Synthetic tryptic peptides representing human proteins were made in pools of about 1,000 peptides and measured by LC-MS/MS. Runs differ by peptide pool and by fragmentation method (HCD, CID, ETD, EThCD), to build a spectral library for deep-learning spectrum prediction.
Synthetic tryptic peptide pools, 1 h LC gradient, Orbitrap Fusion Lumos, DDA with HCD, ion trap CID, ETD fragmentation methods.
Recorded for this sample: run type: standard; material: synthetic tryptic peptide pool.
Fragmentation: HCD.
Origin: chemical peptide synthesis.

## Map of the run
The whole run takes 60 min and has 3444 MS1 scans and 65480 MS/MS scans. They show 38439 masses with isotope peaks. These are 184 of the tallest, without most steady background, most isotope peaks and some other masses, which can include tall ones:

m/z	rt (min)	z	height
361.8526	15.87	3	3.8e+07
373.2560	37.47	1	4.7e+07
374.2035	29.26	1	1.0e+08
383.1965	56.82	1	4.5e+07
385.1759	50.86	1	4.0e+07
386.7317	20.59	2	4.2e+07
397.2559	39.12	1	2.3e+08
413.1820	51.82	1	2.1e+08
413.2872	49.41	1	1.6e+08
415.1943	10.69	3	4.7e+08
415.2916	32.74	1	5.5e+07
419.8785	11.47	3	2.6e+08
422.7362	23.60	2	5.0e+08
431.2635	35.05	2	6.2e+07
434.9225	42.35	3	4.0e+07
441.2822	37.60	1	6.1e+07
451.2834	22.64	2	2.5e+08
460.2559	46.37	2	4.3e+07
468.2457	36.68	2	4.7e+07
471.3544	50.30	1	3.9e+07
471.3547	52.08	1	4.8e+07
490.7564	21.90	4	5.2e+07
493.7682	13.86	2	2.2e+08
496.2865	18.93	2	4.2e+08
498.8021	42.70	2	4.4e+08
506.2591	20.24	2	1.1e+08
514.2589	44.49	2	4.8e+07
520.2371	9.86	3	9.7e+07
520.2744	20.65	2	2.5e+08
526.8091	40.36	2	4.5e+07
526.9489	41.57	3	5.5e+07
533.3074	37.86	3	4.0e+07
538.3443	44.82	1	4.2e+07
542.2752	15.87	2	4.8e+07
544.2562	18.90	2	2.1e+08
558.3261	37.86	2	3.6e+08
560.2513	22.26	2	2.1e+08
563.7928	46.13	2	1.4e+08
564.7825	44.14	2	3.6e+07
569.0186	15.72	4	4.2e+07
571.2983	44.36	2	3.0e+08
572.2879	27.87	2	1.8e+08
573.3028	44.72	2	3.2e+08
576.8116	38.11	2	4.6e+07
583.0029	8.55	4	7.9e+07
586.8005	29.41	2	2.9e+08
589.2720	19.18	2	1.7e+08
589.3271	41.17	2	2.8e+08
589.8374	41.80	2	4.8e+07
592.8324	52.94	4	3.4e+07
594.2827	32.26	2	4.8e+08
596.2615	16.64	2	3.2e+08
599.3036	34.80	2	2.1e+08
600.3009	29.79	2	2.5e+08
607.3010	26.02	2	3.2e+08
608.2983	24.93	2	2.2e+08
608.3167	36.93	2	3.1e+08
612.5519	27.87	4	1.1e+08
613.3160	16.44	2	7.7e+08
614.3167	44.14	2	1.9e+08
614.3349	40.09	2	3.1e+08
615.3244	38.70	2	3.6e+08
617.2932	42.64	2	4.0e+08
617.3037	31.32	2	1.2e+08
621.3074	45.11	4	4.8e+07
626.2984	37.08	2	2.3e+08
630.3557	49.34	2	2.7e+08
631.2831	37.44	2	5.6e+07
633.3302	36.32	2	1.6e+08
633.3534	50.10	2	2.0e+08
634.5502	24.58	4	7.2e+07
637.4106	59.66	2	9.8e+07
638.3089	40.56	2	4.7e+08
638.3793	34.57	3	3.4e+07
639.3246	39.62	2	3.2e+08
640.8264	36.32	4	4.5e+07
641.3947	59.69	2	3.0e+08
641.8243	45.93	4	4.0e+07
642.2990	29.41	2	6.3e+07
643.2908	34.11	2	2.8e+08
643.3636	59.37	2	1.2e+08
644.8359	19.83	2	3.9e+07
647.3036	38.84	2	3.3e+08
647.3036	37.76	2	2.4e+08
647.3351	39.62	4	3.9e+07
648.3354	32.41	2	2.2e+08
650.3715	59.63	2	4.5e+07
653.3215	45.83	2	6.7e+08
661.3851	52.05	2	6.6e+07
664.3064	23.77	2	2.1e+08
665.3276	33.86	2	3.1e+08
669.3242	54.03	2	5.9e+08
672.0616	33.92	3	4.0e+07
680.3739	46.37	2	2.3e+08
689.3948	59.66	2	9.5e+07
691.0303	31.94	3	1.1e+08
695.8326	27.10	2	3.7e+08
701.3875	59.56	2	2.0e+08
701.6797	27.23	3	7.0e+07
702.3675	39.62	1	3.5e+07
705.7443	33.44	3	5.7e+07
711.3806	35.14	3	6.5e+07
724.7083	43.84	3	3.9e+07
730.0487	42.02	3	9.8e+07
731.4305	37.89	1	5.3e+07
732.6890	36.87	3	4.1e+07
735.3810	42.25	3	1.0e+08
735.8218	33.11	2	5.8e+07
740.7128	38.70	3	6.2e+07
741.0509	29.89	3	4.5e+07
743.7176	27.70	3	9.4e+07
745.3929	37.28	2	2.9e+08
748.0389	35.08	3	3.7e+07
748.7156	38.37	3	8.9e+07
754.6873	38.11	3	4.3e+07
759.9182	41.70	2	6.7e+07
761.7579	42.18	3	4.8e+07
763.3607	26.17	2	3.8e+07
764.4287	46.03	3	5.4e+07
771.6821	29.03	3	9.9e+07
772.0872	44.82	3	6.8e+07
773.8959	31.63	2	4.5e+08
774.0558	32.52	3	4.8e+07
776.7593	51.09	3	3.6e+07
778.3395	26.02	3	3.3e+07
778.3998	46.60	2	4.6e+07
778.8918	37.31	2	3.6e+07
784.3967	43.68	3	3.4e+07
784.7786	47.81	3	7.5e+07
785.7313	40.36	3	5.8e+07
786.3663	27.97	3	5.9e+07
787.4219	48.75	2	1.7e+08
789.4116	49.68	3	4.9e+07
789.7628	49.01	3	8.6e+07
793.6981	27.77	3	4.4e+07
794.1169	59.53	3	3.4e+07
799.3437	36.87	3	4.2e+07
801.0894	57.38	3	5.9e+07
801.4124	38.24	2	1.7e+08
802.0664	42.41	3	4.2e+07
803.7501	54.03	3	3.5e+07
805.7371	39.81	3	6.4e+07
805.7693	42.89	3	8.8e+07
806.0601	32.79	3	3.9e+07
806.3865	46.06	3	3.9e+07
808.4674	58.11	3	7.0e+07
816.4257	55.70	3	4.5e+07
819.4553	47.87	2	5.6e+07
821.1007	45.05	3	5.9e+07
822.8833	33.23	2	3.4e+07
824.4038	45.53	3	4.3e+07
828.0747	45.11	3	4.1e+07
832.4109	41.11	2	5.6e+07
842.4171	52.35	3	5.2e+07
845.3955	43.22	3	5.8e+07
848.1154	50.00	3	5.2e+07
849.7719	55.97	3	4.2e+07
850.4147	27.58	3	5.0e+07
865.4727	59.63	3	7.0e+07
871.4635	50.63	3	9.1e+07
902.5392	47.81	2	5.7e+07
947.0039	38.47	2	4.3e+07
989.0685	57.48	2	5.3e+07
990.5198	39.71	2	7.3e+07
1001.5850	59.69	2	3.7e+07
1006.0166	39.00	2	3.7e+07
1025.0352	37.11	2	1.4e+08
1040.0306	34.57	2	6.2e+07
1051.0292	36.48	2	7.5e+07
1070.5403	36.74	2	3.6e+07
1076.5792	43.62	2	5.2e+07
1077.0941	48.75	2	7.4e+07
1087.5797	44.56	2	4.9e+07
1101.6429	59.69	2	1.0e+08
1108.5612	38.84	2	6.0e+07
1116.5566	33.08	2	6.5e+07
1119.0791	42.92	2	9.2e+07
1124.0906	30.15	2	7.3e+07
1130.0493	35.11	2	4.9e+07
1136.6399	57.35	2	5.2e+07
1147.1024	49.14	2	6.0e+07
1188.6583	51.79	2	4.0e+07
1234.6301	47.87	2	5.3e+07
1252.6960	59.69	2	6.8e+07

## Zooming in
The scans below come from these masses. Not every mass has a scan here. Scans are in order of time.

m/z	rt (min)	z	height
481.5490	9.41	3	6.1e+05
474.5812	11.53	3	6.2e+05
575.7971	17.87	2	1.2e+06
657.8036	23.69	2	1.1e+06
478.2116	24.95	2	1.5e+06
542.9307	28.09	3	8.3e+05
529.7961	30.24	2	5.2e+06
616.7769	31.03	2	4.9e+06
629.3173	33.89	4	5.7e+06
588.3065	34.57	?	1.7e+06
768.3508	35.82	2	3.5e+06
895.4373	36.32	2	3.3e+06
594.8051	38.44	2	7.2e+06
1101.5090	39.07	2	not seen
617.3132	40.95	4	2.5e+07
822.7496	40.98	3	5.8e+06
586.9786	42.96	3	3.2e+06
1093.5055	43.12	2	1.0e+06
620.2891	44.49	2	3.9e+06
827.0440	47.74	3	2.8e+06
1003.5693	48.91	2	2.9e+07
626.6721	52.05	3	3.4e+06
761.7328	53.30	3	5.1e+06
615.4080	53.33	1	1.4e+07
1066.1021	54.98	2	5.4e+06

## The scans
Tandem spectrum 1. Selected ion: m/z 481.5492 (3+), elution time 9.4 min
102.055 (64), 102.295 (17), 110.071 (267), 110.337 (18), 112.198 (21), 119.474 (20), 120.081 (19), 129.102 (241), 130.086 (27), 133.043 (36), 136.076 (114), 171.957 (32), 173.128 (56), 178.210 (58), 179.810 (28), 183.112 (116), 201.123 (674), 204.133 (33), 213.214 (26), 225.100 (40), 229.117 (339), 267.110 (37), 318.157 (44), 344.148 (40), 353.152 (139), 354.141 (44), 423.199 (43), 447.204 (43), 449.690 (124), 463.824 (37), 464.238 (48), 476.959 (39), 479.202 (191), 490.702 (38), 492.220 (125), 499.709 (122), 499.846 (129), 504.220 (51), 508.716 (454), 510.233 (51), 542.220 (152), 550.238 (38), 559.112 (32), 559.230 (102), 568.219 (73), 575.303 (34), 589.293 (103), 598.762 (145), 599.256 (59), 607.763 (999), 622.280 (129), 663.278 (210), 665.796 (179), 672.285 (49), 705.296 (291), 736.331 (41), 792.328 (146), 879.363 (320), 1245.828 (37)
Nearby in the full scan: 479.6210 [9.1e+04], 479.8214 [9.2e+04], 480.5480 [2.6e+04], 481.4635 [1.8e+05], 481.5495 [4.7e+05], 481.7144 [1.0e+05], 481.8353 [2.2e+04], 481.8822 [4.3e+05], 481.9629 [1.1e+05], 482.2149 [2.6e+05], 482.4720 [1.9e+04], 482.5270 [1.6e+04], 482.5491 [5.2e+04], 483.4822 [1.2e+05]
Assignment: VEPTHSSPEGSC(cam)R, probability 0.99
Annotated peaks:
m/z 479.20: y4
m/z 705.30: y6
m/z 353.15: y6 2+
m/z 792.33: y7
m/z 879.36: y8
m/z 508.72: y9 2+
m/z 607.76: y11 2+
m/z 672.29: y12 2+
m/z 229.12: b2
m/z 344.15: y6-H2O 2+
m/z 499.71: y9-H2O 2+
m/z 598.76: y11-H2O 2+
m/z 663.28: y12-H2O 2+
m/z 201.12: a2
m/z 225.10: int. HS
m/z 423.20: int. PTHS
m/z 510.23: int. PTHSS
m/z 102.06: imm. E
m/z 110.07: imm. H
m/z 133.04: imm. C(cam)
m/z 599.26: y11-H2O 2+ isotope

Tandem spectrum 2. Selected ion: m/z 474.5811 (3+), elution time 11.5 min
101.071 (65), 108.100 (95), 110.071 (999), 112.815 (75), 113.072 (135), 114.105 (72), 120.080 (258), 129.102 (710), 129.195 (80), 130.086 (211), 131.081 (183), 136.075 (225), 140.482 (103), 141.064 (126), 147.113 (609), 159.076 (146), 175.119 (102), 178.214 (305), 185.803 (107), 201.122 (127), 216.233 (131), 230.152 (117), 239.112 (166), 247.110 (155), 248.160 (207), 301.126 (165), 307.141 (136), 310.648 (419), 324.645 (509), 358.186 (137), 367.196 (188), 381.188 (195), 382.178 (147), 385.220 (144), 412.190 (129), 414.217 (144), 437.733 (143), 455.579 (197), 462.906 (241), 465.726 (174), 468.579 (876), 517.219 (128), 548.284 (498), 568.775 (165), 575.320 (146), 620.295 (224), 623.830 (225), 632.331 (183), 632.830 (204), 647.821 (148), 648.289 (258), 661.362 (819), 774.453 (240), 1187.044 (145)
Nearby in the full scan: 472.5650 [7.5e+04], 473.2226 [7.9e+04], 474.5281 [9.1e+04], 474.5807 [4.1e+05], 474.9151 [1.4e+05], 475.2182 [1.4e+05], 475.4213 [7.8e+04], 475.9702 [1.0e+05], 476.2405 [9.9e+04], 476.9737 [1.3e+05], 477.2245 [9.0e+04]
Assignment: GTNHTHLLYHTK, probability 0.99
Annotated peaks:
m/z 147.11: y1
m/z 248.16: y2
m/z 385.22: y3
m/z 548.28: y4
m/z 661.36: y5
m/z 774.45: y6
m/z 575.32: y9 2+
m/z 632.33: y10 2+
m/z 455.58: y11 3+
m/z 159.08: b2
m/z 648.29: b6
m/z 324.65: b6 2+
m/z 381.19: b7 2+
m/z 437.73: b8 2+
m/z 129.10: y1-H2O
m/z 130.09: y1-NH3
m/z 230.15: y2-H2O
m/z 623.83: y10-NH3 2+
m/z 141.06: b2-H2O
m/z 247.11: b5-H2O 2+
m/z 131.08: a2
m/z 620.30: a6
m/z 468.58: precursor-H2O 3+
m/z 239.11: int. HT
m/z 301.13: int. YH
m/z 414.22: int. LYH
m/z 110.07: imm. H
m/z 136.08: imm. Y
m/z 632.83: y10 2+ isotope

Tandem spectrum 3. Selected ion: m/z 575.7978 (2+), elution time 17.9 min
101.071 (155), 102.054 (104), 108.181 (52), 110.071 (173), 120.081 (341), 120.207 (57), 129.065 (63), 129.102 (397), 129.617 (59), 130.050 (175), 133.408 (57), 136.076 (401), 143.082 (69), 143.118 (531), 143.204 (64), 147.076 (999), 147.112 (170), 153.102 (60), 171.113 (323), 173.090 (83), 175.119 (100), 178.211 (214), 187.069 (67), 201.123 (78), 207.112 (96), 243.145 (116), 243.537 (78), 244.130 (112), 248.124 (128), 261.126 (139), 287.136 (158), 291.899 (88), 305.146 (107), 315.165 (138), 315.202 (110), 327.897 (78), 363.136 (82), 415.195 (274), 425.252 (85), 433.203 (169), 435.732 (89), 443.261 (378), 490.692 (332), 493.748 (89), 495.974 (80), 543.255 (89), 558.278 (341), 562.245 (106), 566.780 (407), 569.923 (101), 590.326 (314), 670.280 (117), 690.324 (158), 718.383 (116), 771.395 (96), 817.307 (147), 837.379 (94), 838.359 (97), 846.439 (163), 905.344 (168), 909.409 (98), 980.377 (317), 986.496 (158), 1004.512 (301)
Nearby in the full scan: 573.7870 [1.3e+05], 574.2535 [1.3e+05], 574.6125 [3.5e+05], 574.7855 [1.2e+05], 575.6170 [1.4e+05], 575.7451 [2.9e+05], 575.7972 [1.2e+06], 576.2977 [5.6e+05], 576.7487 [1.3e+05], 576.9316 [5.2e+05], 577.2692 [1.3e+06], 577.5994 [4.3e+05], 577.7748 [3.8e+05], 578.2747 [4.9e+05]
Assignment: KNTVFQQGTQ, probability 0.99
Annotated peaks:
m/z 147.08: y1
m/z 248.12: y2
m/z 305.15: y3
m/z 433.20: y4
m/z 243.15: b2
m/z 443.26: b4
m/z 590.33: b5
m/z 718.38: b6
m/z 846.44: b7
m/z 1004.51: b9
m/z 129.07: y1-H2O
m/z 130.05: y1-NH3
m/z 287.14: y3-H2O
m/z 415.20: y4-H2O
m/z 543.26: y5-H2O
m/z 690.32: y6-H2O
m/z 425.25: b4-H2O
m/z 986.50: b9-H2O
m/z 493.75: b9-H2O 2+
m/z 201.12: int. TV
m/z 315.17: int. NTV
m/z 101.07: imm. Q
m/z 120.08: imm. F

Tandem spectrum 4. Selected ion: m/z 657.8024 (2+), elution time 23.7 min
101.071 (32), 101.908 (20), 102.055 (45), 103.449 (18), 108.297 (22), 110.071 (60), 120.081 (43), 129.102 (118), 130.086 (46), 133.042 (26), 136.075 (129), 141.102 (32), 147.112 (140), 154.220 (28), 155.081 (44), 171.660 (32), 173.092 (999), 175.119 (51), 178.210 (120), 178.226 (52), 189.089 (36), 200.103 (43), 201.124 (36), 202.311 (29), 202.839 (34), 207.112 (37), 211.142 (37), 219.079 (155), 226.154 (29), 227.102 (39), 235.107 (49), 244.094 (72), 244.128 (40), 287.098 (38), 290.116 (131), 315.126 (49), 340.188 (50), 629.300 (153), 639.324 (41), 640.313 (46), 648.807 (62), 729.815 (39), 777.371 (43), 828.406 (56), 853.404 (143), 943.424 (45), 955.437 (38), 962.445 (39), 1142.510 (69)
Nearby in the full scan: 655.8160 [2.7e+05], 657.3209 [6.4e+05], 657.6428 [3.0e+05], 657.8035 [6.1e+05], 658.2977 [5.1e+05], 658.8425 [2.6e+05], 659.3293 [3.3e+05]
Assignment: M(ox)AAPLEAQDQAPG, probability 0.99
Annotated peaks:
m/z 173.09: y2
m/z 244.13: y3
m/z 219.08: b2
m/z 290.12: b3
m/z 629.30: b6
m/z 943.42: b9
m/z 1142.51: b11
m/z 155.08: y2-H2O
m/z 200.10: int. AQ
m/z 211.14: int. PL
m/z 244.09: int. QD
m/z 315.13: int. AQD
m/z 340.19: int. PLE
m/z 101.07: imm. Q
m/z 102.06: imm. E

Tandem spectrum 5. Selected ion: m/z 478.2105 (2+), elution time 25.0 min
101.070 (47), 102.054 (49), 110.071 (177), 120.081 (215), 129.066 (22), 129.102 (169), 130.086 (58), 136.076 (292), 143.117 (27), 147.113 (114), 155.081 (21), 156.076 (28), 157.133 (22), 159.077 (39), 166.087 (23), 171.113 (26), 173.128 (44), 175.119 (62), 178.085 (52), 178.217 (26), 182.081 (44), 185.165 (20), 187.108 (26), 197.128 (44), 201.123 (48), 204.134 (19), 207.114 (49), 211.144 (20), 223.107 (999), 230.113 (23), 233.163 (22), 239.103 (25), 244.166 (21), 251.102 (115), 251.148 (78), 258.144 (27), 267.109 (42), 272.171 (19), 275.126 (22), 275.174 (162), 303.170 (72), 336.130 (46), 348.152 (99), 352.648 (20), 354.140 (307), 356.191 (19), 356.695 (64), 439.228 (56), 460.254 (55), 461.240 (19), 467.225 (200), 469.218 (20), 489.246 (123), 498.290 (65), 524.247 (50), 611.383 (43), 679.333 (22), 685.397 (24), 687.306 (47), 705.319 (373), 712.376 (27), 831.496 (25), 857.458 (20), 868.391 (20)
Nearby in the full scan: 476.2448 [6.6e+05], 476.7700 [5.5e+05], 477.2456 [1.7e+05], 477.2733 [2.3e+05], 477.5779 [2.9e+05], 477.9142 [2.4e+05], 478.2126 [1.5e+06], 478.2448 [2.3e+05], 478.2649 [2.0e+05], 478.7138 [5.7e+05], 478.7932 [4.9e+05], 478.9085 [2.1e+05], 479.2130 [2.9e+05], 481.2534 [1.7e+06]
Assignment: SYSEHLGY, probability 0.99
Annotated peaks:
m/z 182.08: y1
m/z 239.10: y2
m/z 489.25: y4
m/z 705.32: y6
m/z 868.39: y7
m/z 251.10: b2
m/z 687.31: y6-H2O
m/z 223.11: a2
m/z 143.12: int. LG-CO
m/z 171.11: int. LG
m/z 251.15: int. HL
m/z 267.11: int. EH
m/z 336.13: int. SEH-H2O
m/z 354.14: int. SEH
m/z 467.23: int. SEHL
m/z 102.05: imm. E
m/z 110.07: imm. H
m/z 136.08: imm. Y

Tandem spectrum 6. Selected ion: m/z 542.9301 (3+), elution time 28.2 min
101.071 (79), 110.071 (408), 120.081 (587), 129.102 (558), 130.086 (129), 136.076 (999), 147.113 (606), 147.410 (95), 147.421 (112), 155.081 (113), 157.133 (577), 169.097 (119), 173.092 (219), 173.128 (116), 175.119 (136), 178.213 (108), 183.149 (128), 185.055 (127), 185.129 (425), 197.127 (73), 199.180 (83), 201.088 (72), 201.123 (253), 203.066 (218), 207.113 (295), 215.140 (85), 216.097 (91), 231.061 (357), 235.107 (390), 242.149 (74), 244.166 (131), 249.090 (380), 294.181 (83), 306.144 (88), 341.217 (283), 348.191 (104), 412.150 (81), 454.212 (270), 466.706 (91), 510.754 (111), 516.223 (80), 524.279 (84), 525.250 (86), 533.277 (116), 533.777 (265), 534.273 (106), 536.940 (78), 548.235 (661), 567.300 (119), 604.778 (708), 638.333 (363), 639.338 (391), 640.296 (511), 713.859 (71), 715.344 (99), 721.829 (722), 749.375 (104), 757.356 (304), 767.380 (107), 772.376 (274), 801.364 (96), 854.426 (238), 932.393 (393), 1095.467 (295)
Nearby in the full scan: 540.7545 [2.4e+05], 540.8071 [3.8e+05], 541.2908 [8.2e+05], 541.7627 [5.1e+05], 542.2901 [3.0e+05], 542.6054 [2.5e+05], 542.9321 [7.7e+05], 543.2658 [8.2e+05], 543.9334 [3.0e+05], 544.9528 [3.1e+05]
Assignment: LAYALYC(cam)GHTAC(cam)VK, probability 0.99
Annotated peaks:
m/z 147.11: y1
m/z 715.34: y6
m/z 772.38: y7
m/z 932.39: y8
m/z 466.71: y8 2+
m/z 1095.47: y9
m/z 548.24: y9 2+
m/z 604.78: y10 2+
m/z 640.30: y11 2+
m/z 721.83: y12 2+
m/z 757.36: y13 2+
m/z 185.13: b2
m/z 348.19: b3
m/z 525.25: b9 2+
m/z 129.10: y1-H2O
m/z 130.09: y1-NH3
m/z 157.13: a2
m/z 155.08: int. TA-H2O
m/z 173.09: int. TA
m/z 207.11: int. AY-CO
m/z 235.11: int. AY
m/z 306.14: int. AYA
m/z 110.07: imm. H
m/z 136.08: imm. Y

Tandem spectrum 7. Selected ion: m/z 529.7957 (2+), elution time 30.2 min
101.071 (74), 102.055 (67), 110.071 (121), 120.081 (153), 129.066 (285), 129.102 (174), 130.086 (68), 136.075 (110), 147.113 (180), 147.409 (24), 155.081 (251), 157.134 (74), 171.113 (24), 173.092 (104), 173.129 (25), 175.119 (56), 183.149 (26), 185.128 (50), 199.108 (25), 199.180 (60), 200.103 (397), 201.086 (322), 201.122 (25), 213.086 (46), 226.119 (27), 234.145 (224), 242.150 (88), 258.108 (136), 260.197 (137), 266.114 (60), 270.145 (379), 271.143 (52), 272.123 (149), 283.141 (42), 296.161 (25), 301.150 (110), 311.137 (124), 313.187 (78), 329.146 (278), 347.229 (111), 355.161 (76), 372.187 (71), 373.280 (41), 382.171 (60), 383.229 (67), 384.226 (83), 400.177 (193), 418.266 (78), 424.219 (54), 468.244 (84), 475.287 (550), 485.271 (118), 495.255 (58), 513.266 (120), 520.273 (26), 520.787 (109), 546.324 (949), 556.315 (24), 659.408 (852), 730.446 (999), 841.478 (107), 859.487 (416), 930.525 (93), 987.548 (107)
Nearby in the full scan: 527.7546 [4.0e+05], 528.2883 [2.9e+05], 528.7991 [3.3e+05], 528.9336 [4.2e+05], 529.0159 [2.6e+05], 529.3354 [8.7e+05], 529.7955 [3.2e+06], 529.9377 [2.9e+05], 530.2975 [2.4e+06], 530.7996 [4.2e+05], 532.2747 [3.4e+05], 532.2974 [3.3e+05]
Assignment: no peptide assigned

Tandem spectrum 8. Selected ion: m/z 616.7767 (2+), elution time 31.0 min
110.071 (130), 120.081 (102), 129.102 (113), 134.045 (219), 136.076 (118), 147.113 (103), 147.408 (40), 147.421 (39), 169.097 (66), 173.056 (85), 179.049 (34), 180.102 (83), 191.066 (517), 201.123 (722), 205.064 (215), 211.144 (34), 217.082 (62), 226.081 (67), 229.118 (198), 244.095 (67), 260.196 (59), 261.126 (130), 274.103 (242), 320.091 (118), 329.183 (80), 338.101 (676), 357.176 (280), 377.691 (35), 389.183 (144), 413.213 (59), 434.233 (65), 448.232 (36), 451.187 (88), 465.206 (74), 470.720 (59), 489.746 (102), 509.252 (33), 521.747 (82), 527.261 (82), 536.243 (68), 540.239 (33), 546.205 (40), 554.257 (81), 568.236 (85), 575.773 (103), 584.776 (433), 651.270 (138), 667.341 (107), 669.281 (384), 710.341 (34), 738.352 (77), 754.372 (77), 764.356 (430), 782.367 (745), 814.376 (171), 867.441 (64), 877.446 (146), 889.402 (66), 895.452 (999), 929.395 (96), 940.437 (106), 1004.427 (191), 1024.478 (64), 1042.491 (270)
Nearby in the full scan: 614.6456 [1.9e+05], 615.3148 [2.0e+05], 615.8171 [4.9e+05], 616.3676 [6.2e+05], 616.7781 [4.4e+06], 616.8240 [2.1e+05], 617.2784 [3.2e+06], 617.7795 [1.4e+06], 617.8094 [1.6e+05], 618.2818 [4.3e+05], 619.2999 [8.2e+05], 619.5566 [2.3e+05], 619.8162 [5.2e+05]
Assignment: DLDSHTLIM(ox)GD, probability 0.99
Annotated peaks:
m/z 134.05: y1
m/z 191.07: y2
m/z 338.10: y3
m/z 451.19: y4
m/z 889.40: y8
m/z 1004.43: y9
m/z 229.12: b2
m/z 568.24: b5
m/z 669.28: b6
m/z 782.37: b7
m/z 895.45: b8
m/z 448.23: b8 2+
m/z 1042.49: b9
m/z 521.75: b9 2+
m/z 173.06: y2-H2O
m/z 274.10: y3-CH4SO
m/z 320.09: y3-H2O
m/z 940.44: y9-CH4SO
m/z 651.27: b6-H2O
m/z 764.36: b7-H2O
m/z 877.45: b8-H2O
m/z 1024.48: b9-H2O
m/z 201.12: a2
m/z 540.24: a5
m/z 754.37: a7
m/z 584.78: precursor-CH4SO 2+
m/z 205.06: int. M(ox)G
m/z 261.13: int. IM(ox)
m/z 110.07: imm. H

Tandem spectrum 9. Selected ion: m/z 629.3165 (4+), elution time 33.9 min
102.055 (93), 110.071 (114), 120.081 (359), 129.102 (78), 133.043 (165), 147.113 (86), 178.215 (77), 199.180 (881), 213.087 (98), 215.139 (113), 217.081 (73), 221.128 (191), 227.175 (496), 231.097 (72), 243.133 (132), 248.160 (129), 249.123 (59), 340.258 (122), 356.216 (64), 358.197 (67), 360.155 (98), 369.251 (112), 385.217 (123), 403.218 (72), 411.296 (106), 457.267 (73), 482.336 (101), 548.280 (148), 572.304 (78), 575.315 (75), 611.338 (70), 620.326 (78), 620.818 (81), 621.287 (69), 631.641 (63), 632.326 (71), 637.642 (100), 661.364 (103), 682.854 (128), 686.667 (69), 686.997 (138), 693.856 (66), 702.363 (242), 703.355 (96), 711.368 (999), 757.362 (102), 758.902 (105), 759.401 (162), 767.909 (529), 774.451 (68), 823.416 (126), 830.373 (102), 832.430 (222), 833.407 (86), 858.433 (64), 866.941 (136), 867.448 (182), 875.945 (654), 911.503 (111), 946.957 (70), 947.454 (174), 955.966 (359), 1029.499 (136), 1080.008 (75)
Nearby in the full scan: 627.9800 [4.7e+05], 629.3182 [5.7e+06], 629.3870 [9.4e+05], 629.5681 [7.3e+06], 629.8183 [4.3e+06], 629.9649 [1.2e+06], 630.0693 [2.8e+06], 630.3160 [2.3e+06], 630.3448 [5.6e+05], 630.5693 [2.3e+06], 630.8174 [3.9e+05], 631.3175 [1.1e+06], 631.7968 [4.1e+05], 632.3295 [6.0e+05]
Against scan 2, the neutral mass is about 1092.52 Da heavier. Shared peaks include scan 2's y1, y2, y3, y4, y5, y6, y9 2+ and y10 2+.
Assignment: LLETFC(cam)SEIGTNHTHLLYHTK, probability 0.99
Annotated peaks:
m/z 147.11: y1
m/z 248.16: y2
m/z 385.22: y3
m/z 548.28: y4
m/z 661.36: y5
m/z 221.13: y5 3+
m/z 774.45: y6
m/z 911.50: y7
m/z 575.32: y9 2+
m/z 632.33: y10 2+
m/z 682.85: y11 2+
m/z 711.37: y12 2+
m/z 767.91: y13 2+
m/z 832.43: y14 2+
m/z 875.95: y15 2+
m/z 955.97: y16 2+
m/z 637.64: y16 3+
m/z 1029.50: y17 2+
m/z 686.67: y17 3+
m/z 1080.01: y18 2+
m/z 227.18: b2
m/z 356.22: b3
m/z 457.27: b4
m/z 129.10: y1-H2O
m/z 702.36: y12-H2O 2+
m/z 758.90: y13-H2O 2+
m/z 759.40: y13-NH3 2+
m/z 823.42: y14-H2O 2+
m/z 866.94: y15-H2O 2+
m/z 867.45: y15-NH3 2+
m/z 946.96: y16-H2O 2+
m/z 947.45: y16-NH3 2+
m/z 199.18: a2
m/z 213.09: int. ET-H2O
m/z 215.14: int. LE-CO
m/z 217.08: int. SE
m/z 231.10: int. ET
m/z 243.13: int. LE
m/z 249.12: int. TF
m/z 102.06: imm. E
m/z 110.07: imm. H
m/z 120.08: imm. F
m/z 133.04: imm. C(cam)
m/z 687.00: y17 3+ isotope

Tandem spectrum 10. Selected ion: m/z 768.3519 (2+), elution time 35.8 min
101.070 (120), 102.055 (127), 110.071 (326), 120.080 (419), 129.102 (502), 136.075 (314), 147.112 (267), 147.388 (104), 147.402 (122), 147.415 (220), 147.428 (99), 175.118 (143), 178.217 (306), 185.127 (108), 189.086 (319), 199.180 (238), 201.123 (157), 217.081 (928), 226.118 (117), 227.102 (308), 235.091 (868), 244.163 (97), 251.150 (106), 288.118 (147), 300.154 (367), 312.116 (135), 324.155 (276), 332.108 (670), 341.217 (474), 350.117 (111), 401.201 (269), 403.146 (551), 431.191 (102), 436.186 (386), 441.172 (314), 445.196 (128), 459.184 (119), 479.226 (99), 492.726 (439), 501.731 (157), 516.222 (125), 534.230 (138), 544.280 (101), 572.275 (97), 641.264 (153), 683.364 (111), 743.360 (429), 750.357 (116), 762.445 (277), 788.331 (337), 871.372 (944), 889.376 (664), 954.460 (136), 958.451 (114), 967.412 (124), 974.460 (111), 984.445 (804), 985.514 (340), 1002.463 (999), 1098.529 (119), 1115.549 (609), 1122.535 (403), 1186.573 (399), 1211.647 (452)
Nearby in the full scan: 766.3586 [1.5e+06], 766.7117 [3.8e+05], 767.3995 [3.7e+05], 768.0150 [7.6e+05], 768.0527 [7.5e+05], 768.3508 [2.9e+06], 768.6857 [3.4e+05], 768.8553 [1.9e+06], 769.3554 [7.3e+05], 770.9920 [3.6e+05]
Assignment: SSHTNNFTILADTD, probability 0.99
Annotated peaks:
m/z 235.09: y2
m/z 350.12: y3
m/z 534.23: y5
m/z 641.26: b6
m/z 788.33: b7
m/z 889.38: b8
m/z 445.20: b8 2+
m/z 1002.46: b9
m/z 501.73: b9 2+
m/z 1115.55: b10
m/z 1186.57: b11
m/z 217.08: y2-H2O
m/z 332.11: y3-H2O
m/z 403.15: y4-H2O
m/z 516.22: y5-H2O
m/z 871.37: b8-H2O
m/z 436.19: b8-H2O 2+
m/z 984.45: b9-H2O
m/z 492.73: b9-H2O 2+
m/z 1098.53: b10-NH3
m/z 974.46: a9
m/z 185.13: int. LA
m/z 288.12: int. ADT
m/z 300.15: int. LAD
m/z 401.20: int. LADT
m/z 110.07: imm. H
m/z 120.08: imm. F

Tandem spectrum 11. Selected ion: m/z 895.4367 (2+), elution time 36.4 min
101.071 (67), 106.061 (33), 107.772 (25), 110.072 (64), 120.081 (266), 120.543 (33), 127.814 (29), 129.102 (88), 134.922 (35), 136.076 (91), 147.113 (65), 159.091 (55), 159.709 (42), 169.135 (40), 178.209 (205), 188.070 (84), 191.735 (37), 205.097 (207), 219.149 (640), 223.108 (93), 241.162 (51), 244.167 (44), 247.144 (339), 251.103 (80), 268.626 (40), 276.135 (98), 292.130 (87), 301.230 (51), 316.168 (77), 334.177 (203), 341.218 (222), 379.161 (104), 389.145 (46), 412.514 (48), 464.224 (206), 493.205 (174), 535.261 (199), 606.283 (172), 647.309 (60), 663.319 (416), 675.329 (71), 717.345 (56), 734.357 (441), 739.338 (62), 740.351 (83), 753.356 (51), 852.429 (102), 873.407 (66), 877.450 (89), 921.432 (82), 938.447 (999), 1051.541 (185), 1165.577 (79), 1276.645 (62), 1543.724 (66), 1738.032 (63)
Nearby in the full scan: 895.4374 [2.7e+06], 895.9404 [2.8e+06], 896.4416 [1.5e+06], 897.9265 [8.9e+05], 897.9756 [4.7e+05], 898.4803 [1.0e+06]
Assignment: FVSYQNIPTHQAQAW, probability 0.99
Annotated peaks:
m/z 205.10: y1
m/z 276.14: y2
m/z 740.35: y6
m/z 938.45: y8
m/z 1051.54: y9
m/z 1165.58: y10
m/z 647.31: y11 2+
m/z 1543.72: y13
m/z 247.14: b2
m/z 334.18: b3
m/z 739.34: b6
m/z 852.43: b7
m/z 921.43: y8-NH3
m/z 316.17: b3-H2O
m/z 219.15: a2
m/z 223.11: int. SY-CO
m/z 251.10: int. SY
m/z 292.13: int. YQ
m/z 379.16: int. SYQ
m/z 464.22: int. PTHQ
m/z 493.21: int. SYQN
m/z 535.26: int. PTHQA
m/z 663.32: int. PTHQAQ
m/z 101.07: imm. Q
m/z 110.07: imm. H
m/z 120.08: imm. F
m/z 136.08: imm. Y
m/z 159.09: imm. W

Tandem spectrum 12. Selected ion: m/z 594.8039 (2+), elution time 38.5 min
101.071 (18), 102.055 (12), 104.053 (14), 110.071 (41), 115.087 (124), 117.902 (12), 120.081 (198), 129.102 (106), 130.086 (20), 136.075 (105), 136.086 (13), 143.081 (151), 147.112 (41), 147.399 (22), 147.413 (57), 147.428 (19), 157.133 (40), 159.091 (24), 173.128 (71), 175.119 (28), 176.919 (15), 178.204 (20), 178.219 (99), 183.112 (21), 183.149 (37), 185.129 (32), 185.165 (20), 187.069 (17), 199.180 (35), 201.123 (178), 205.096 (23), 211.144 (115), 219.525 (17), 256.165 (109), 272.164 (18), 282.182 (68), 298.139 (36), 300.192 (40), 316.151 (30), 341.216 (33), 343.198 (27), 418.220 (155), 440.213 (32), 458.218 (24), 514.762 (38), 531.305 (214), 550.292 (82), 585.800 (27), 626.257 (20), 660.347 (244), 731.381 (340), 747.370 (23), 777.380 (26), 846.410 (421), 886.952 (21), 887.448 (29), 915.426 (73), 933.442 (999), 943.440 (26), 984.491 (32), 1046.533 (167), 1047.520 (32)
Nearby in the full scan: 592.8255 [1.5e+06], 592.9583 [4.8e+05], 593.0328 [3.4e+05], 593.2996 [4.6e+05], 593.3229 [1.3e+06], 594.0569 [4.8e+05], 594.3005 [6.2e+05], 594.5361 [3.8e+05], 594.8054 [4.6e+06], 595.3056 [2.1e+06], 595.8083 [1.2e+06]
Assignment: AALSDAELGRW, probability 0.99
Annotated peaks:
m/z 205.10: y1
m/z 418.22: y3
m/z 531.31: y4
m/z 660.35: y5
m/z 731.38: y6
m/z 846.41: y7
m/z 933.44: y8
m/z 1046.53: y9
m/z 143.08: b2
m/z 256.17: b3
m/z 343.20: b4
m/z 458.22: b5
m/z 915.43: y8-H2O
m/z 514.76: y9-H2O 2+
m/z 440.21: b5-H2O
m/z 115.09: a2
m/z 585.80: precursor-H2O 2+
m/z 157.13: int. AL-CO
m/z 173.13: int. LS-CO
m/z 183.11: int. LS-H2O
m/z 185.13: int. AL
m/z 187.07: int. DA
m/z 201.12: int. LS
m/z 272.16: int. ALS
m/z 298.14: int. LSD-H2O
m/z 316.15: int. LSD
m/z 102.06: imm. E
m/z 159.09: imm. W
m/z 1047.52: y9 isotope

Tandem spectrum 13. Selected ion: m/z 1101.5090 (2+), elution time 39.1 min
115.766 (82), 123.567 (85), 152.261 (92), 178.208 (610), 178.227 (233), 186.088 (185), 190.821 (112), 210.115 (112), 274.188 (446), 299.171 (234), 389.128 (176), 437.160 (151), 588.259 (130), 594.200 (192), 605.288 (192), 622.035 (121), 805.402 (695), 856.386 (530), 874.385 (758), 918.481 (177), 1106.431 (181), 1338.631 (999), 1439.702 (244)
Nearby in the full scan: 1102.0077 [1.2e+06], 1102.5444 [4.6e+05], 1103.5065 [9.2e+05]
Assignment: NALSTEM(ox)TPC(cam)YISLSEDVR, probability 0.90
Annotated peaks:
m/z 274.19: y2
m/z 605.29: y5
m/z 805.40: y7
m/z 918.48: y8
m/z 1338.63: y11
m/z 1439.70: y12
m/z 186.09: b2
m/z 299.17: b3
m/z 588.26: y5-NH3

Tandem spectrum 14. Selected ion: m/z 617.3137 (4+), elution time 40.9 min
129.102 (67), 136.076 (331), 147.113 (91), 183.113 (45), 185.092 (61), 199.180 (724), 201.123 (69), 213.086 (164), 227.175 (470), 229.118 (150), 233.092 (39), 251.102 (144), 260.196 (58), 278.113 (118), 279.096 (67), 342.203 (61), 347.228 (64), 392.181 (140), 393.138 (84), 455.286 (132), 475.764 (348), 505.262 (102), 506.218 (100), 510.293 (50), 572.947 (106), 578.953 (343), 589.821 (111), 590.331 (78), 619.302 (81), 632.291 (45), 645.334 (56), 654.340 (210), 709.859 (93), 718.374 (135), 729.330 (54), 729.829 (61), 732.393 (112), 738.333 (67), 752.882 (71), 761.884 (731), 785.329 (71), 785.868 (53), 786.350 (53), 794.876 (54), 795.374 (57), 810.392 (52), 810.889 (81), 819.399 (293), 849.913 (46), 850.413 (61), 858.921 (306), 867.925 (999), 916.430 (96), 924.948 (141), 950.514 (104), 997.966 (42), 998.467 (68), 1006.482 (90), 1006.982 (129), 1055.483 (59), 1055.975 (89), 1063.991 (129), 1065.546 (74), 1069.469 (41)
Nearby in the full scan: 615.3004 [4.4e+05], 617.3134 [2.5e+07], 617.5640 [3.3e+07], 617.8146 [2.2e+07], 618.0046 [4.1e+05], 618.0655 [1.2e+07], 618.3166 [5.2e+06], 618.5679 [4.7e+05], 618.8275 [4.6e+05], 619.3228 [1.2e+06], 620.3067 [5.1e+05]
Assignment: LLIDYNPDSQELDFRHYSIK, probability 0.99
Annotated peaks:
m/z 147.11: y1
m/z 260.20: y2
m/z 347.23: y3
m/z 510.29: y4
m/z 950.51: y7
m/z 475.76: y7 2+
m/z 1065.55: y8
m/z 589.82: y9 2+
m/z 654.34: y10 2+
m/z 718.37: y11 2+
m/z 761.88: y12 2+
m/z 819.40: y13 2+
m/z 867.93: y14 2+
m/z 578.95: y14 3+
m/z 924.95: y15 2+
m/z 1006.48: y16 2+
m/z 1063.99: y17 2+
m/z 227.18: b2
m/z 455.29: b4
m/z 732.39: b6
m/z 129.10: y1-H2O
m/z 645.33: y10-H2O 2+
m/z 709.86: y11-NH3 2+
m/z 752.88: y12-H2O 2+
m/z 810.39: y13-H2O 2+
m/z 810.89: y13-NH3 2+
m/z 858.92: y14-H2O 2+
m/z 916.43: y15-NH3 2+
m/z 997.97: y16-NH3 2+
m/z 1055.48: y17-NH3 2+
m/z 199.18: a2
m/z 183.11: int. SI-H2O
m/z 185.09: int. PD-CO
m/z 201.12: int. SI
m/z 213.09: int. PD
m/z 229.12: int. ID
m/z 233.09: int. YS-H2O
m/z 251.10: int. YS
m/z 278.11: int. YN
m/z 279.10: int. DY
m/z 342.20: int. LID
m/z 392.18: int. IDY
m/z 393.14: int. DYN
m/z 505.26: int. LIDY
m/z 506.22: int. IDYN
m/z 136.08: imm. Y
m/z 590.33: y9 2+ isotope
m/z 998.47: y16-NH3 2+ isotope
m/z 1006.98: y16 2+ isotope
m/z 1055.98: y17-NH3 2+ isotope

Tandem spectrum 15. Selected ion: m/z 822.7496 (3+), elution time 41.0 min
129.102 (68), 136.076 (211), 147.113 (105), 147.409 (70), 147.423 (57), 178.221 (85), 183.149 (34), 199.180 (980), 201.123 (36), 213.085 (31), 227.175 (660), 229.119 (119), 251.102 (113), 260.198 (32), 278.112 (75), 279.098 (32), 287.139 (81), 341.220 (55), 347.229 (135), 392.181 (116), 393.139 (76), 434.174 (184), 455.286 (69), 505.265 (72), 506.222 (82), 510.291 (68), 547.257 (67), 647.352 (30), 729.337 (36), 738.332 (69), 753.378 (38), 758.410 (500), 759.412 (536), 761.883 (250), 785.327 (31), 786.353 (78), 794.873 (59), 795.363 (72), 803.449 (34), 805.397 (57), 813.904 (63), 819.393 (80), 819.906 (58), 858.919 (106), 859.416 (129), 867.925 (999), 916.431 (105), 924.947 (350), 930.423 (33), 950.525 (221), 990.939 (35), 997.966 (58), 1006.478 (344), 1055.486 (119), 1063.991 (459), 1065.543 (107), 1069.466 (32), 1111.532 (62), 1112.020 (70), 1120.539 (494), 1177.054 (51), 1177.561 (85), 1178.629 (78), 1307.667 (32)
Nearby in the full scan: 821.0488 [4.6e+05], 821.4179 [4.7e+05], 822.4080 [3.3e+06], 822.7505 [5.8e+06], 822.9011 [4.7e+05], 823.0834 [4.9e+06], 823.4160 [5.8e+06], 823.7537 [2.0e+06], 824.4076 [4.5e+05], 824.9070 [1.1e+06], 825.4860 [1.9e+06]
The same neutral mass as scan 14, in a different charge state and at about the same time. Shared peaks include scan 14's y7, y8, y12 2+, y13 2+, y14 2+, y15 2+, y16 2+ and y17 2+.
Assignment: LLIDYNPDSQELDFRHYSIK, probability 0.99
Annotated peaks:
m/z 147.11: y1
m/z 260.20: y2
m/z 347.23: y3
m/z 510.29: y4
m/z 647.35: y5
m/z 803.45: y6
m/z 950.53: y7
m/z 1065.54: y8
m/z 1178.63: y9
m/z 1307.67: y10
m/z 761.88: y12 2+
m/z 819.39: y13 2+
m/z 867.93: y14 2+
m/z 924.95: y15 2+
m/z 1006.48: y16 2+
m/z 1063.99: y17 2+
m/z 1120.54: y18 2+
m/z 227.18: b2
m/z 455.29: b4
m/z 129.10: y1-H2O
m/z 753.38: y12-NH3 2+
m/z 858.92: y14-H2O 2+
m/z 859.42: y14-NH3 2+
m/z 916.43: y15-NH3 2+
m/z 997.97: y16-NH3 2+
m/z 1055.49: y17-NH3 2+
m/z 1111.53: y18-H2O 2+
m/z 1112.02: y18-NH3 2+
m/z 199.18: a2
m/z 201.12: int. SI
m/z 213.09: int. PD
m/z 229.12: int. ID
m/z 251.10: int. YS
m/z 278.11: int. YN
m/z 279.10: int. DY
m/z 392.18: int. IDY
m/z 393.14: int. DYN
m/z 505.27: int. LIDY
m/z 506.22: int. IDYN
m/z 136.08: imm. Y
m/z 819.91: y13 2+ isotope

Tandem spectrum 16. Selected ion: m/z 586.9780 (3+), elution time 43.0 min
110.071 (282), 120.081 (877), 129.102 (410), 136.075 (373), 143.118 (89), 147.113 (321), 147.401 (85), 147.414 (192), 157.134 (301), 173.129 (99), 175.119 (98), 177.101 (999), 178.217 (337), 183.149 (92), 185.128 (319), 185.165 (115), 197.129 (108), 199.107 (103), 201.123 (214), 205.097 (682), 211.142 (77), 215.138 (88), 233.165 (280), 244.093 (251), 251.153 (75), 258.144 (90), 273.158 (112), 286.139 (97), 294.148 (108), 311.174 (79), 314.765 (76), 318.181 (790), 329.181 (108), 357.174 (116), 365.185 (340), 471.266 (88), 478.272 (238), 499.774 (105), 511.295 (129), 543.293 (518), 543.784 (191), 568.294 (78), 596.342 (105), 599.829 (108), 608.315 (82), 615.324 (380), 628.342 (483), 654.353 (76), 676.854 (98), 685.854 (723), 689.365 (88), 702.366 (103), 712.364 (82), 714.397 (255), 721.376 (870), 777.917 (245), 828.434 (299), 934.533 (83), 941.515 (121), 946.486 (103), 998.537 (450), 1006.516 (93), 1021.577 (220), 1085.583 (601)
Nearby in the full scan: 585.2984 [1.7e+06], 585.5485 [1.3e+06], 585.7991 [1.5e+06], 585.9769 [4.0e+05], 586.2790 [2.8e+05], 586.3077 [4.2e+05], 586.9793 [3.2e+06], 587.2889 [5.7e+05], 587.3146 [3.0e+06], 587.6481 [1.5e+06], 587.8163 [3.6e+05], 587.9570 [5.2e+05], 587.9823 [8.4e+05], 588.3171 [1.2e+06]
Assignment: GFLADGLSGLNVHIAM(ox)K, probability 0.99
Annotated peaks:
m/z 147.11: y1
m/z 294.15: y2
m/z 365.19: y3
m/z 478.27: y4
m/z 615.32: y5
m/z 714.40: y6
m/z 828.43: y7
m/z 941.52: y8
m/z 471.27: y8 2+
m/z 998.54: y9
m/z 499.77: y9 2+
m/z 1085.58: y10
m/z 543.29: y10 2+
m/z 599.83: y11 2+
m/z 628.34: y12 2+
m/z 685.85: y13 2+
m/z 721.38: y14 2+
m/z 777.92: y15 2+
m/z 205.10: b2
m/z 318.18: b3
m/z 129.10: y1-H2O
m/z 934.53: y9-CH4SO
m/z 1021.58: y10-CH4SO
m/z 511.30: y10-CH4SO 2+
m/z 596.34: y12-CH4SO 2+
m/z 676.85: y13-H2O 2+
m/z 712.36: y14-H2O 2+
m/z 689.37: b14-NH3 2+
m/z 177.10: a2
m/z 157.13: int. LA-CO
m/z 173.13: int. LS-CO
m/z 185.13: int. LA
m/z 201.12: int. LS
m/z 244.09: int. ADG
m/z 251.15: int. HI
m/z 258.14: int. GLS
m/z 286.14: int. DGL
m/z 357.17: int. LADG
m/z 110.07: imm. H
m/z 120.08: imm. F

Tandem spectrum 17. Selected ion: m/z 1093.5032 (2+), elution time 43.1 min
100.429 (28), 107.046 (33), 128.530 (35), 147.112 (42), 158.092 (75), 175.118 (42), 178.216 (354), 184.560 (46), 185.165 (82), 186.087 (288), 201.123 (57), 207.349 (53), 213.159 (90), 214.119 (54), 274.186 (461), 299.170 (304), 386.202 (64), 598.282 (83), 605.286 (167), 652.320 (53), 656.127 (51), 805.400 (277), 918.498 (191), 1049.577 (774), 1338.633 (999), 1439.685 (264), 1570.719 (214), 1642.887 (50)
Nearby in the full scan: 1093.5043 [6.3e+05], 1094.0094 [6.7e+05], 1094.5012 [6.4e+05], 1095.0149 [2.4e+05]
Compared with scan 13, the neutral mass is about 16.01 Da lighter. The peaks in common include scan 13's b2, b3, y2, y5, y7, y8, y11 and y12.
Assignment: NALSTEMTPC(cam)YISLSEDVR, probability 0.90
Annotated peaks:
m/z 175.12: y1
m/z 274.19: y2
m/z 605.29: y5
m/z 805.40: y7
m/z 918.50: y8
m/z 1338.63: y11
m/z 1439.69: y12
m/z 1570.72: y13
m/z 186.09: b2
m/z 299.17: b3
m/z 386.20: b4
m/z 598.28: b6-H2O
m/z 158.09: a2
m/z 201.12: int. LS

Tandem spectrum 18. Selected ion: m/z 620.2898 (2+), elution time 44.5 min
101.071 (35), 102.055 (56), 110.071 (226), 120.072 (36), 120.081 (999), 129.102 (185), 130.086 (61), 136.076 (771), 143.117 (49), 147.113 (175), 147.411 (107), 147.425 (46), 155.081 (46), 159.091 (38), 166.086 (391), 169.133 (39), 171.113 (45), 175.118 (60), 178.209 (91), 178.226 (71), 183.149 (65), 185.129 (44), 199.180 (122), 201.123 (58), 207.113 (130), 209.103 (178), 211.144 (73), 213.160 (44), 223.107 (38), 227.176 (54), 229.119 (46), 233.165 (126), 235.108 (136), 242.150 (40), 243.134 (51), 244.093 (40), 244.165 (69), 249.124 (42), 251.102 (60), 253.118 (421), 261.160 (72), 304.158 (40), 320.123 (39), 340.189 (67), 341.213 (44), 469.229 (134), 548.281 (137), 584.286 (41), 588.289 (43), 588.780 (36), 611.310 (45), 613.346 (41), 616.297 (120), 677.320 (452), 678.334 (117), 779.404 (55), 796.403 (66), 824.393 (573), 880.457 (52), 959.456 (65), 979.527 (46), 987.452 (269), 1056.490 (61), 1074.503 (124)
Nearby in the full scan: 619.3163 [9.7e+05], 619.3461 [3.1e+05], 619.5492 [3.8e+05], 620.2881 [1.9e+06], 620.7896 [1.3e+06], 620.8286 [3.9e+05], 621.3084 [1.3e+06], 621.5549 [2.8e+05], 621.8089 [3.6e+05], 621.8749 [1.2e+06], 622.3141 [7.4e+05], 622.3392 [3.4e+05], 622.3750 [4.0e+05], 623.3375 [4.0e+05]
Assignment: HAPLEEFYSF, probability 0.99
Annotated peaks:
m/z 166.09: y1
m/z 253.12: y2
m/z 209.10: b2
m/z 548.28: b5
m/z 677.32: b6
m/z 824.39: b7
m/z 987.45: b8
m/z 235.11: y2-H2O
m/z 1056.49: b9-H2O
m/z 796.40: a7
m/z 959.46: a8
m/z 183.15: int. PL-CO
m/z 211.14: int. PL
m/z 223.11: int. YS-CO
m/z 243.13: int. LE
m/z 251.10: int. YS
m/z 340.19: int. PLE
m/z 469.23: int. PLEE
m/z 616.30: int. PLEEF
m/z 102.06: imm. E
m/z 110.07: imm. H
m/z 120.08: imm. F
m/z 136.08: imm. Y
m/z 678.33: b6 isotope

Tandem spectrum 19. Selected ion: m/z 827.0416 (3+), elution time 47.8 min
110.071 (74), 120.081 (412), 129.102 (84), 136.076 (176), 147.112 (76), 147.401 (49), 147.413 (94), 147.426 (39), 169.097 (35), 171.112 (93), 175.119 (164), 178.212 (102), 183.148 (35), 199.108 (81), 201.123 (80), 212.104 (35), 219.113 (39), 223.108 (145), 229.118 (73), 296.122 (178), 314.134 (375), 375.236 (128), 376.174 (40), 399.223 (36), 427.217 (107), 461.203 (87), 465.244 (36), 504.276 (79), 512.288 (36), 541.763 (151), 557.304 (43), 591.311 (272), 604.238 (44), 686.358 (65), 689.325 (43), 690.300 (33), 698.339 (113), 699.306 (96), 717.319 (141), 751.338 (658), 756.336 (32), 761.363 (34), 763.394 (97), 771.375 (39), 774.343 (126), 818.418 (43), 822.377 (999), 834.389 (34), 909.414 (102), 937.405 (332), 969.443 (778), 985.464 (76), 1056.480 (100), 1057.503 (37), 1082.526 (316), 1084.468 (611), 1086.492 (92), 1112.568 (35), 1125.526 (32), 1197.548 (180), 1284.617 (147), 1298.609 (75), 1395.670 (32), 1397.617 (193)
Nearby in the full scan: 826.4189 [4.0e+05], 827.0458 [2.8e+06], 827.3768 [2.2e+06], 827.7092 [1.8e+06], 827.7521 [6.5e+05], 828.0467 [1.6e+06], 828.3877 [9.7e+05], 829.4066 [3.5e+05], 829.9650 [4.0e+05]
Assignment: SYSEHLGYFPTDLFAC(cam)SESLR, probability 0.90
Annotated peaks:
m/z 175.12: y1
m/z 375.24: y3
m/z 504.28: y4
m/z 591.31: y5
m/z 751.34: y6
m/z 376.17: y6 2+
m/z 822.38: y7
m/z 969.44: y8
m/z 1082.53: y9
m/z 541.76: y9 2+
m/z 1197.55: y10
m/z 1298.61: y11
m/z 1395.67: y12
m/z 698.34: y12 2+
m/z 604.24: b5
m/z 717.32: b6
m/z 774.34: b7
m/z 937.41: b8
m/z 1084.47: b9
m/z 1397.62: b12
m/z 699.31: b12 2+
m/z 689.33: y12-H2O 2+
m/z 756.34: b7-H2O
m/z 690.30: b12-H2O 2+
m/z 223.11: a2
m/z 909.41: a8
m/z 1056.48: a9
m/z 199.11: int. PT
m/z 201.12: int. SL
m/z 219.11: int. FA
m/z 229.12: int. DL
m/z 296.12: int. PTD-H2O
m/z 314.13: int. PTD
m/z 427.22: int. PTDL
m/z 461.20: int. FPTD
m/z 110.07: imm. H
m/z 120.08: imm. F
m/z 136.08: imm. Y
Probable co-eluting peptide: VAERWELLDDGIPGTEGEFFAK, charge 3, m/z 827.08; its peaks: y1 147.11, b2 171.11, y4 512.29, b6 771.38, y9 985.46, b9 1112.57, b11 1284.62

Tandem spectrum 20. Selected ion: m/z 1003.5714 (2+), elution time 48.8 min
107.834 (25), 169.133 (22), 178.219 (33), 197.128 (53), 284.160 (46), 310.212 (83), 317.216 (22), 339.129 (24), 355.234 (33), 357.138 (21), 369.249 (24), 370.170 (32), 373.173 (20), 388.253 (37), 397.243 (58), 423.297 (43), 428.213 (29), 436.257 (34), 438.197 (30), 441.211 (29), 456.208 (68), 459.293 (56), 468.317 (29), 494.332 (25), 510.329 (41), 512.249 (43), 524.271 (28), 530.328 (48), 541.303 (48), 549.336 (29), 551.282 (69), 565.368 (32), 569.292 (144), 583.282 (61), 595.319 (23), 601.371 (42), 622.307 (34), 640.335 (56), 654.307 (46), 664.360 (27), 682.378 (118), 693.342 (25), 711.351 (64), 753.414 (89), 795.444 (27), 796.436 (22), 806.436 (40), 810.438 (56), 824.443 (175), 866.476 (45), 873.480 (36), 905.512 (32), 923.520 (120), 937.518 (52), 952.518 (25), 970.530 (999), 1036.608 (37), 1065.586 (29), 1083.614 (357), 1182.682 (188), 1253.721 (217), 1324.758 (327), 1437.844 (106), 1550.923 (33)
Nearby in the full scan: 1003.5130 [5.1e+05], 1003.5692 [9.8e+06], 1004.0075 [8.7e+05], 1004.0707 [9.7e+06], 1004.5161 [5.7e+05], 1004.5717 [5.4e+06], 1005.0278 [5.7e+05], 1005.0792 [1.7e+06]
Assignment: GDSPVLIAAVIPGSQAAAAGLK, probability 0.99
Annotated peaks:
m/z 317.22: y3
m/z 388.25: y4
m/z 459.29: y5
m/z 530.33: y6
m/z 601.37: y7
m/z 873.48: y10
m/z 970.53: y11
m/z 1083.61: y12
m/z 1182.68: y13
m/z 1253.72: y14
m/z 1324.76: y15
m/z 1437.84: y16
m/z 1550.92: y17
m/z 357.14: b4
m/z 456.21: b5
m/z 569.29: b6
m/z 682.38: b7
m/z 753.41: b8
m/z 824.44: b9
m/z 923.52: b10
m/z 1036.61: b11
m/z 952.52: y11-H2O
m/z 339.13: b4-H2O
m/z 438.20: b5-H2O
m/z 551.28: b6-H2O
m/z 664.36: b7-H2O
m/z 806.44: b9-H2O
m/z 905.51: b10-H2O
m/z 428.21: a5
m/z 541.30: a6
m/z 169.13: int. PV-CO
m/z 197.13: int. PV
m/z 284.16: int. SPV
m/z 310.21: int. PVL
m/z 355.23: int. IAAV
m/z 369.25: int. LIAA
m/z 370.17: int. PGSQ
m/z 397.24: int. SPVL
m/z 423.30: int. PVLI
m/z 441.21: int. PGSQA
m/z 494.33: int. PVLIA
m/z 512.25: int. PGSQAA
m/z 565.37: int. PVLIAA

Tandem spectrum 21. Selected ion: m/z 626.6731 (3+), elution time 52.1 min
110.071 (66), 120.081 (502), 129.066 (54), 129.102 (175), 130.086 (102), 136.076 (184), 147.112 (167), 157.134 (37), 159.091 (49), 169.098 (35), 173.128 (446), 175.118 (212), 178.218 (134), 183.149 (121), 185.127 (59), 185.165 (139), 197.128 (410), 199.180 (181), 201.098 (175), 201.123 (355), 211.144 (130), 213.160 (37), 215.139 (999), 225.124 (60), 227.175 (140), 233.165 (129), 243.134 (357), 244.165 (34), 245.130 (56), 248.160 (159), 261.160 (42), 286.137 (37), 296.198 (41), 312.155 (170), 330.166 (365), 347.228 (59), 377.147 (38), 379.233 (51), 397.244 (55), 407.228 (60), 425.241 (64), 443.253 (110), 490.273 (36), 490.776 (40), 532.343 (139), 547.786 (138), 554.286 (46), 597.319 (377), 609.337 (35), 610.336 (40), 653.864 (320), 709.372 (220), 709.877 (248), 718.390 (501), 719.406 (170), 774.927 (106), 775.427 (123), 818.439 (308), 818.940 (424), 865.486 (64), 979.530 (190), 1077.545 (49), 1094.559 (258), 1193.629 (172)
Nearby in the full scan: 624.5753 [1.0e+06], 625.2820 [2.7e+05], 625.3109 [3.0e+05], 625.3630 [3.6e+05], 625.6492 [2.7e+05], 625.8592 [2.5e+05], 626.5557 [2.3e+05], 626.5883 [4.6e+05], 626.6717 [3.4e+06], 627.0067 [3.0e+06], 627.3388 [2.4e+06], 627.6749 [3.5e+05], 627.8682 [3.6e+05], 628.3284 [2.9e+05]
Assignment: EISLEIVDNFWGKVTK, probability 0.99
Annotated peaks:
m/z 147.11: y1
m/z 248.16: y2
m/z 347.23: y3
m/z 532.34: y5
m/z 865.49: y7
m/z 979.53: y8
m/z 490.27: y8 2+
m/z 1094.56: y9
m/z 547.79: y9 2+
m/z 1193.63: y10
m/z 597.32: y10 2+
m/z 653.86: y11 2+
m/z 718.39: y12 2+
m/z 774.93: y13 2+
m/z 818.44: y14 2+
m/z 243.13: b2
m/z 330.17: b3
m/z 443.25: b4
m/z 129.10: y1-H2O
m/z 130.09: y1-NH3
m/z 1077.55: y9-NH3
m/z 709.37: y12-H2O 2+
m/z 709.88: y12-NH3 2+
m/z 225.12: b2-H2O
m/z 312.16: b3-H2O
m/z 425.24: b4-H2O
m/z 554.29: b5-H2O
m/z 215.14: a2
m/z 173.13: int. IS-CO
m/z 185.17: int. IV-CO
m/z 201.12: int. IS
m/z 213.16: int. IV
m/z 377.15: int. DNF
m/z 120.08: imm. F
m/z 159.09: imm. W
m/z 490.78: y8 2+ isotope
m/z 775.43: y13 2+ isotope
m/z 818.94: y14 2+ isotope

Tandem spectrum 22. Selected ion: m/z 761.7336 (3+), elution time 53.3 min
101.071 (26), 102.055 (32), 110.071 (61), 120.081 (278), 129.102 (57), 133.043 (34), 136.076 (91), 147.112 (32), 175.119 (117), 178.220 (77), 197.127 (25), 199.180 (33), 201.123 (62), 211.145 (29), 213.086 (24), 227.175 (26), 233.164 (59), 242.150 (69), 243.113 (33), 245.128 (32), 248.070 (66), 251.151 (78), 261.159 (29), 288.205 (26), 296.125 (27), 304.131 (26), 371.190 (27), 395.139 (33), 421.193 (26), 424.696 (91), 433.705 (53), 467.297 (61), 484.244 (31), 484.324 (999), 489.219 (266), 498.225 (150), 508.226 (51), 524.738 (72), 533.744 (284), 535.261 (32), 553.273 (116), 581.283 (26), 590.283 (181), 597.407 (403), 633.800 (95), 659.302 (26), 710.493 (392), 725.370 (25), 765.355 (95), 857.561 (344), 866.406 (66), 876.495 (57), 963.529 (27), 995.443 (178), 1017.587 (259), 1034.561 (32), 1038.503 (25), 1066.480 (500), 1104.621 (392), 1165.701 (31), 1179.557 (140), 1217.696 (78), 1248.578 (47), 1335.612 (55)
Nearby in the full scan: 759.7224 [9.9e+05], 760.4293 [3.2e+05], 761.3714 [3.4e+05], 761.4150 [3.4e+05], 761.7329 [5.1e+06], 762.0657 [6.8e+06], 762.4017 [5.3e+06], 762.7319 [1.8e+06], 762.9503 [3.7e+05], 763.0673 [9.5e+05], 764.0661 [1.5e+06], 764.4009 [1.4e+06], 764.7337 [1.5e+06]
Assignment: HLSQSPDTEALSC(cam)FLIPVLR, probability 0.99
Annotated peaks:
m/z 175.12: y1
m/z 288.21: y2
m/z 484.32: y4
m/z 597.41: y5
m/z 710.49: y6
m/z 857.56: y7
m/z 1017.59: y8
m/z 1104.62: y9
m/z 1217.70: y10
m/z 251.15: b2
m/z 553.27: b5
m/z 765.36: b7
m/z 866.41: b8
m/z 433.71: b8 2+
m/z 995.44: b9
m/z 498.23: b9 2+
m/z 1066.48: b10
m/z 533.74: b10 2+
m/z 1179.56: b11
m/z 590.28: b11 2+
m/z 633.80: b12 2+
m/z 467.30: y4-NH3
m/z 535.26: b5-H2O
m/z 424.70: b8-H2O 2+
m/z 489.22: b9-H2O 2+
m/z 524.74: b10-H2O 2+
m/z 581.28: b11-H2O 2+
m/z 1248.58: b12-H2O
m/z 197.13: int. PV
m/z 199.18: int. LI-CO
m/z 201.12: int. LS
m/z 211.15: int. IP
m/z 213.09: int. PD
m/z 227.18: int. LI
m/z 233.16: int. FL-CO
m/z 248.07: int. SC(cam)
m/z 261.16: int. FL
m/z 395.14: int. SC(cam)F
m/z 421.19: int. C(cam)FL
m/z 508.23: int. LSC(cam)F
m/z 101.07: imm. Q
m/z 102.06: imm. E
m/z 110.07: imm. H
m/z 120.08: imm. F
m/z 133.04: imm. C(cam)

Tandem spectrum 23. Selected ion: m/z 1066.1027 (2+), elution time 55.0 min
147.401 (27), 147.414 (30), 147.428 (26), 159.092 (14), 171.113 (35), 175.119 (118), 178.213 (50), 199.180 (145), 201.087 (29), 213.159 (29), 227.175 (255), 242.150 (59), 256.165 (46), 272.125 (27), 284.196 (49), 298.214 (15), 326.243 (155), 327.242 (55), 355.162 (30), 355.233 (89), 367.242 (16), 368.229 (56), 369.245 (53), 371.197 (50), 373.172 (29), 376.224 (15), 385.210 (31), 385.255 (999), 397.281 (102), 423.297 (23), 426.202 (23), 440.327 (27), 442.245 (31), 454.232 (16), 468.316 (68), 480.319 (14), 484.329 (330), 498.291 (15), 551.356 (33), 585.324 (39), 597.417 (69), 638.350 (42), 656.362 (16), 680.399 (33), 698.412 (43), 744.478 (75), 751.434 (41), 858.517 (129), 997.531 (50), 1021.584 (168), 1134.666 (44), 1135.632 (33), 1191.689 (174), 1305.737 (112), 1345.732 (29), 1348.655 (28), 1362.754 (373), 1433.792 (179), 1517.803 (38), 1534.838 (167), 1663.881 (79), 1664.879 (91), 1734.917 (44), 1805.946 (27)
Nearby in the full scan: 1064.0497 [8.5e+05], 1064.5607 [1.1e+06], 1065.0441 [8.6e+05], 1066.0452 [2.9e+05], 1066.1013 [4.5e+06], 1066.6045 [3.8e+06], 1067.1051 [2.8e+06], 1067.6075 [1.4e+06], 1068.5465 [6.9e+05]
Assignment: IIVAAETAGNGLYNFIVPLR, probability 0.99
Annotated peaks:
m/z 175.12: y1
m/z 385.26: y3
m/z 484.33: y4
m/z 744.48: y6
m/z 858.52: y7
m/z 1021.58: y8
m/z 1134.67: y9
m/z 1191.69: y10
m/z 1305.74: y11
m/z 1362.75: y12
m/z 1433.79: y13
m/z 1663.88: y15
m/z 1734.92: y16
m/z 1805.95: y17
m/z 227.18: b2
m/z 326.24: b3
m/z 397.28: b4
m/z 468.32: b5
m/z 698.41: b7
m/z 997.53: b11
m/z 367.24: y3-H2O
m/z 368.23: y3-NH3
m/z 1345.73: y12-NH3
m/z 680.40: b7-H2O
m/z 751.43: b8-H2O
m/z 199.18: a2
m/z 440.33: a5
m/z 171.11: int. VA
m/z 201.09: int. AE
m/z 213.16: int. IV
m/z 242.15: int. VAA
m/z 272.13: int. AAE
m/z 284.20: int. IVA
m/z 355.23: int. IVAA
m/z 371.20: int. VAAE
m/z 373.17: int. AAET
m/z 423.30: int. IVPL
m/z 327.24: b3 isotope
m/z 1664.88: y15 isotope

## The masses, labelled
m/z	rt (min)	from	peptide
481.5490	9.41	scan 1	VEPTHSSPEGSC(cam)R
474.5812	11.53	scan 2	GTNHTHLLYHTK
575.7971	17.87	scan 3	KNTVFQQGTQ
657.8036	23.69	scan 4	M(ox)AAPLEAQDQAPG
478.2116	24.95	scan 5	SYSEHLGY
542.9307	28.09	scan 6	LAYALYC(cam)GHTAC(cam)VK
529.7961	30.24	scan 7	unassigned
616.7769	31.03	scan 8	DLDSHTLIM(ox)GD
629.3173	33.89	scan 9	LLETFC(cam)SEIGTNHTHLLYHTK
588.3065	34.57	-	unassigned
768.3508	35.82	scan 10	SSHTNNFTILADTD
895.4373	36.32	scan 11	FVSYQNIPTHQAQAW
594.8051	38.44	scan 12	AALSDAELGRW
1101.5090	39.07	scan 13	NALSTEM(ox)TPC(cam)YISLSEDVR
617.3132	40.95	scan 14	LLIDYNPDSQELDFRHYSIK
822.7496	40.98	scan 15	LLIDYNPDSQELDFRHYSIK
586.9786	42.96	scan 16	GFLADGLSGLNVHIAM(ox)K
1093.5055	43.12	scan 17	NALSTEMTPC(cam)YISLSEDVR
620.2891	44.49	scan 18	HAPLEEFYSF
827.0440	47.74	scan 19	SYSEHLGYFPTDLFAC(cam)SESLR
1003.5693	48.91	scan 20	GDSPVLIAAVIPGSQAAAAGLK
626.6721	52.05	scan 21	EISLEIVDNFWGKVTK
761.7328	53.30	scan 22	HLSQSPDTEALSC(cam)FLIPVLR
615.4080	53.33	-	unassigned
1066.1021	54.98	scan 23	IIVAAETAGNGLYNFIVPLR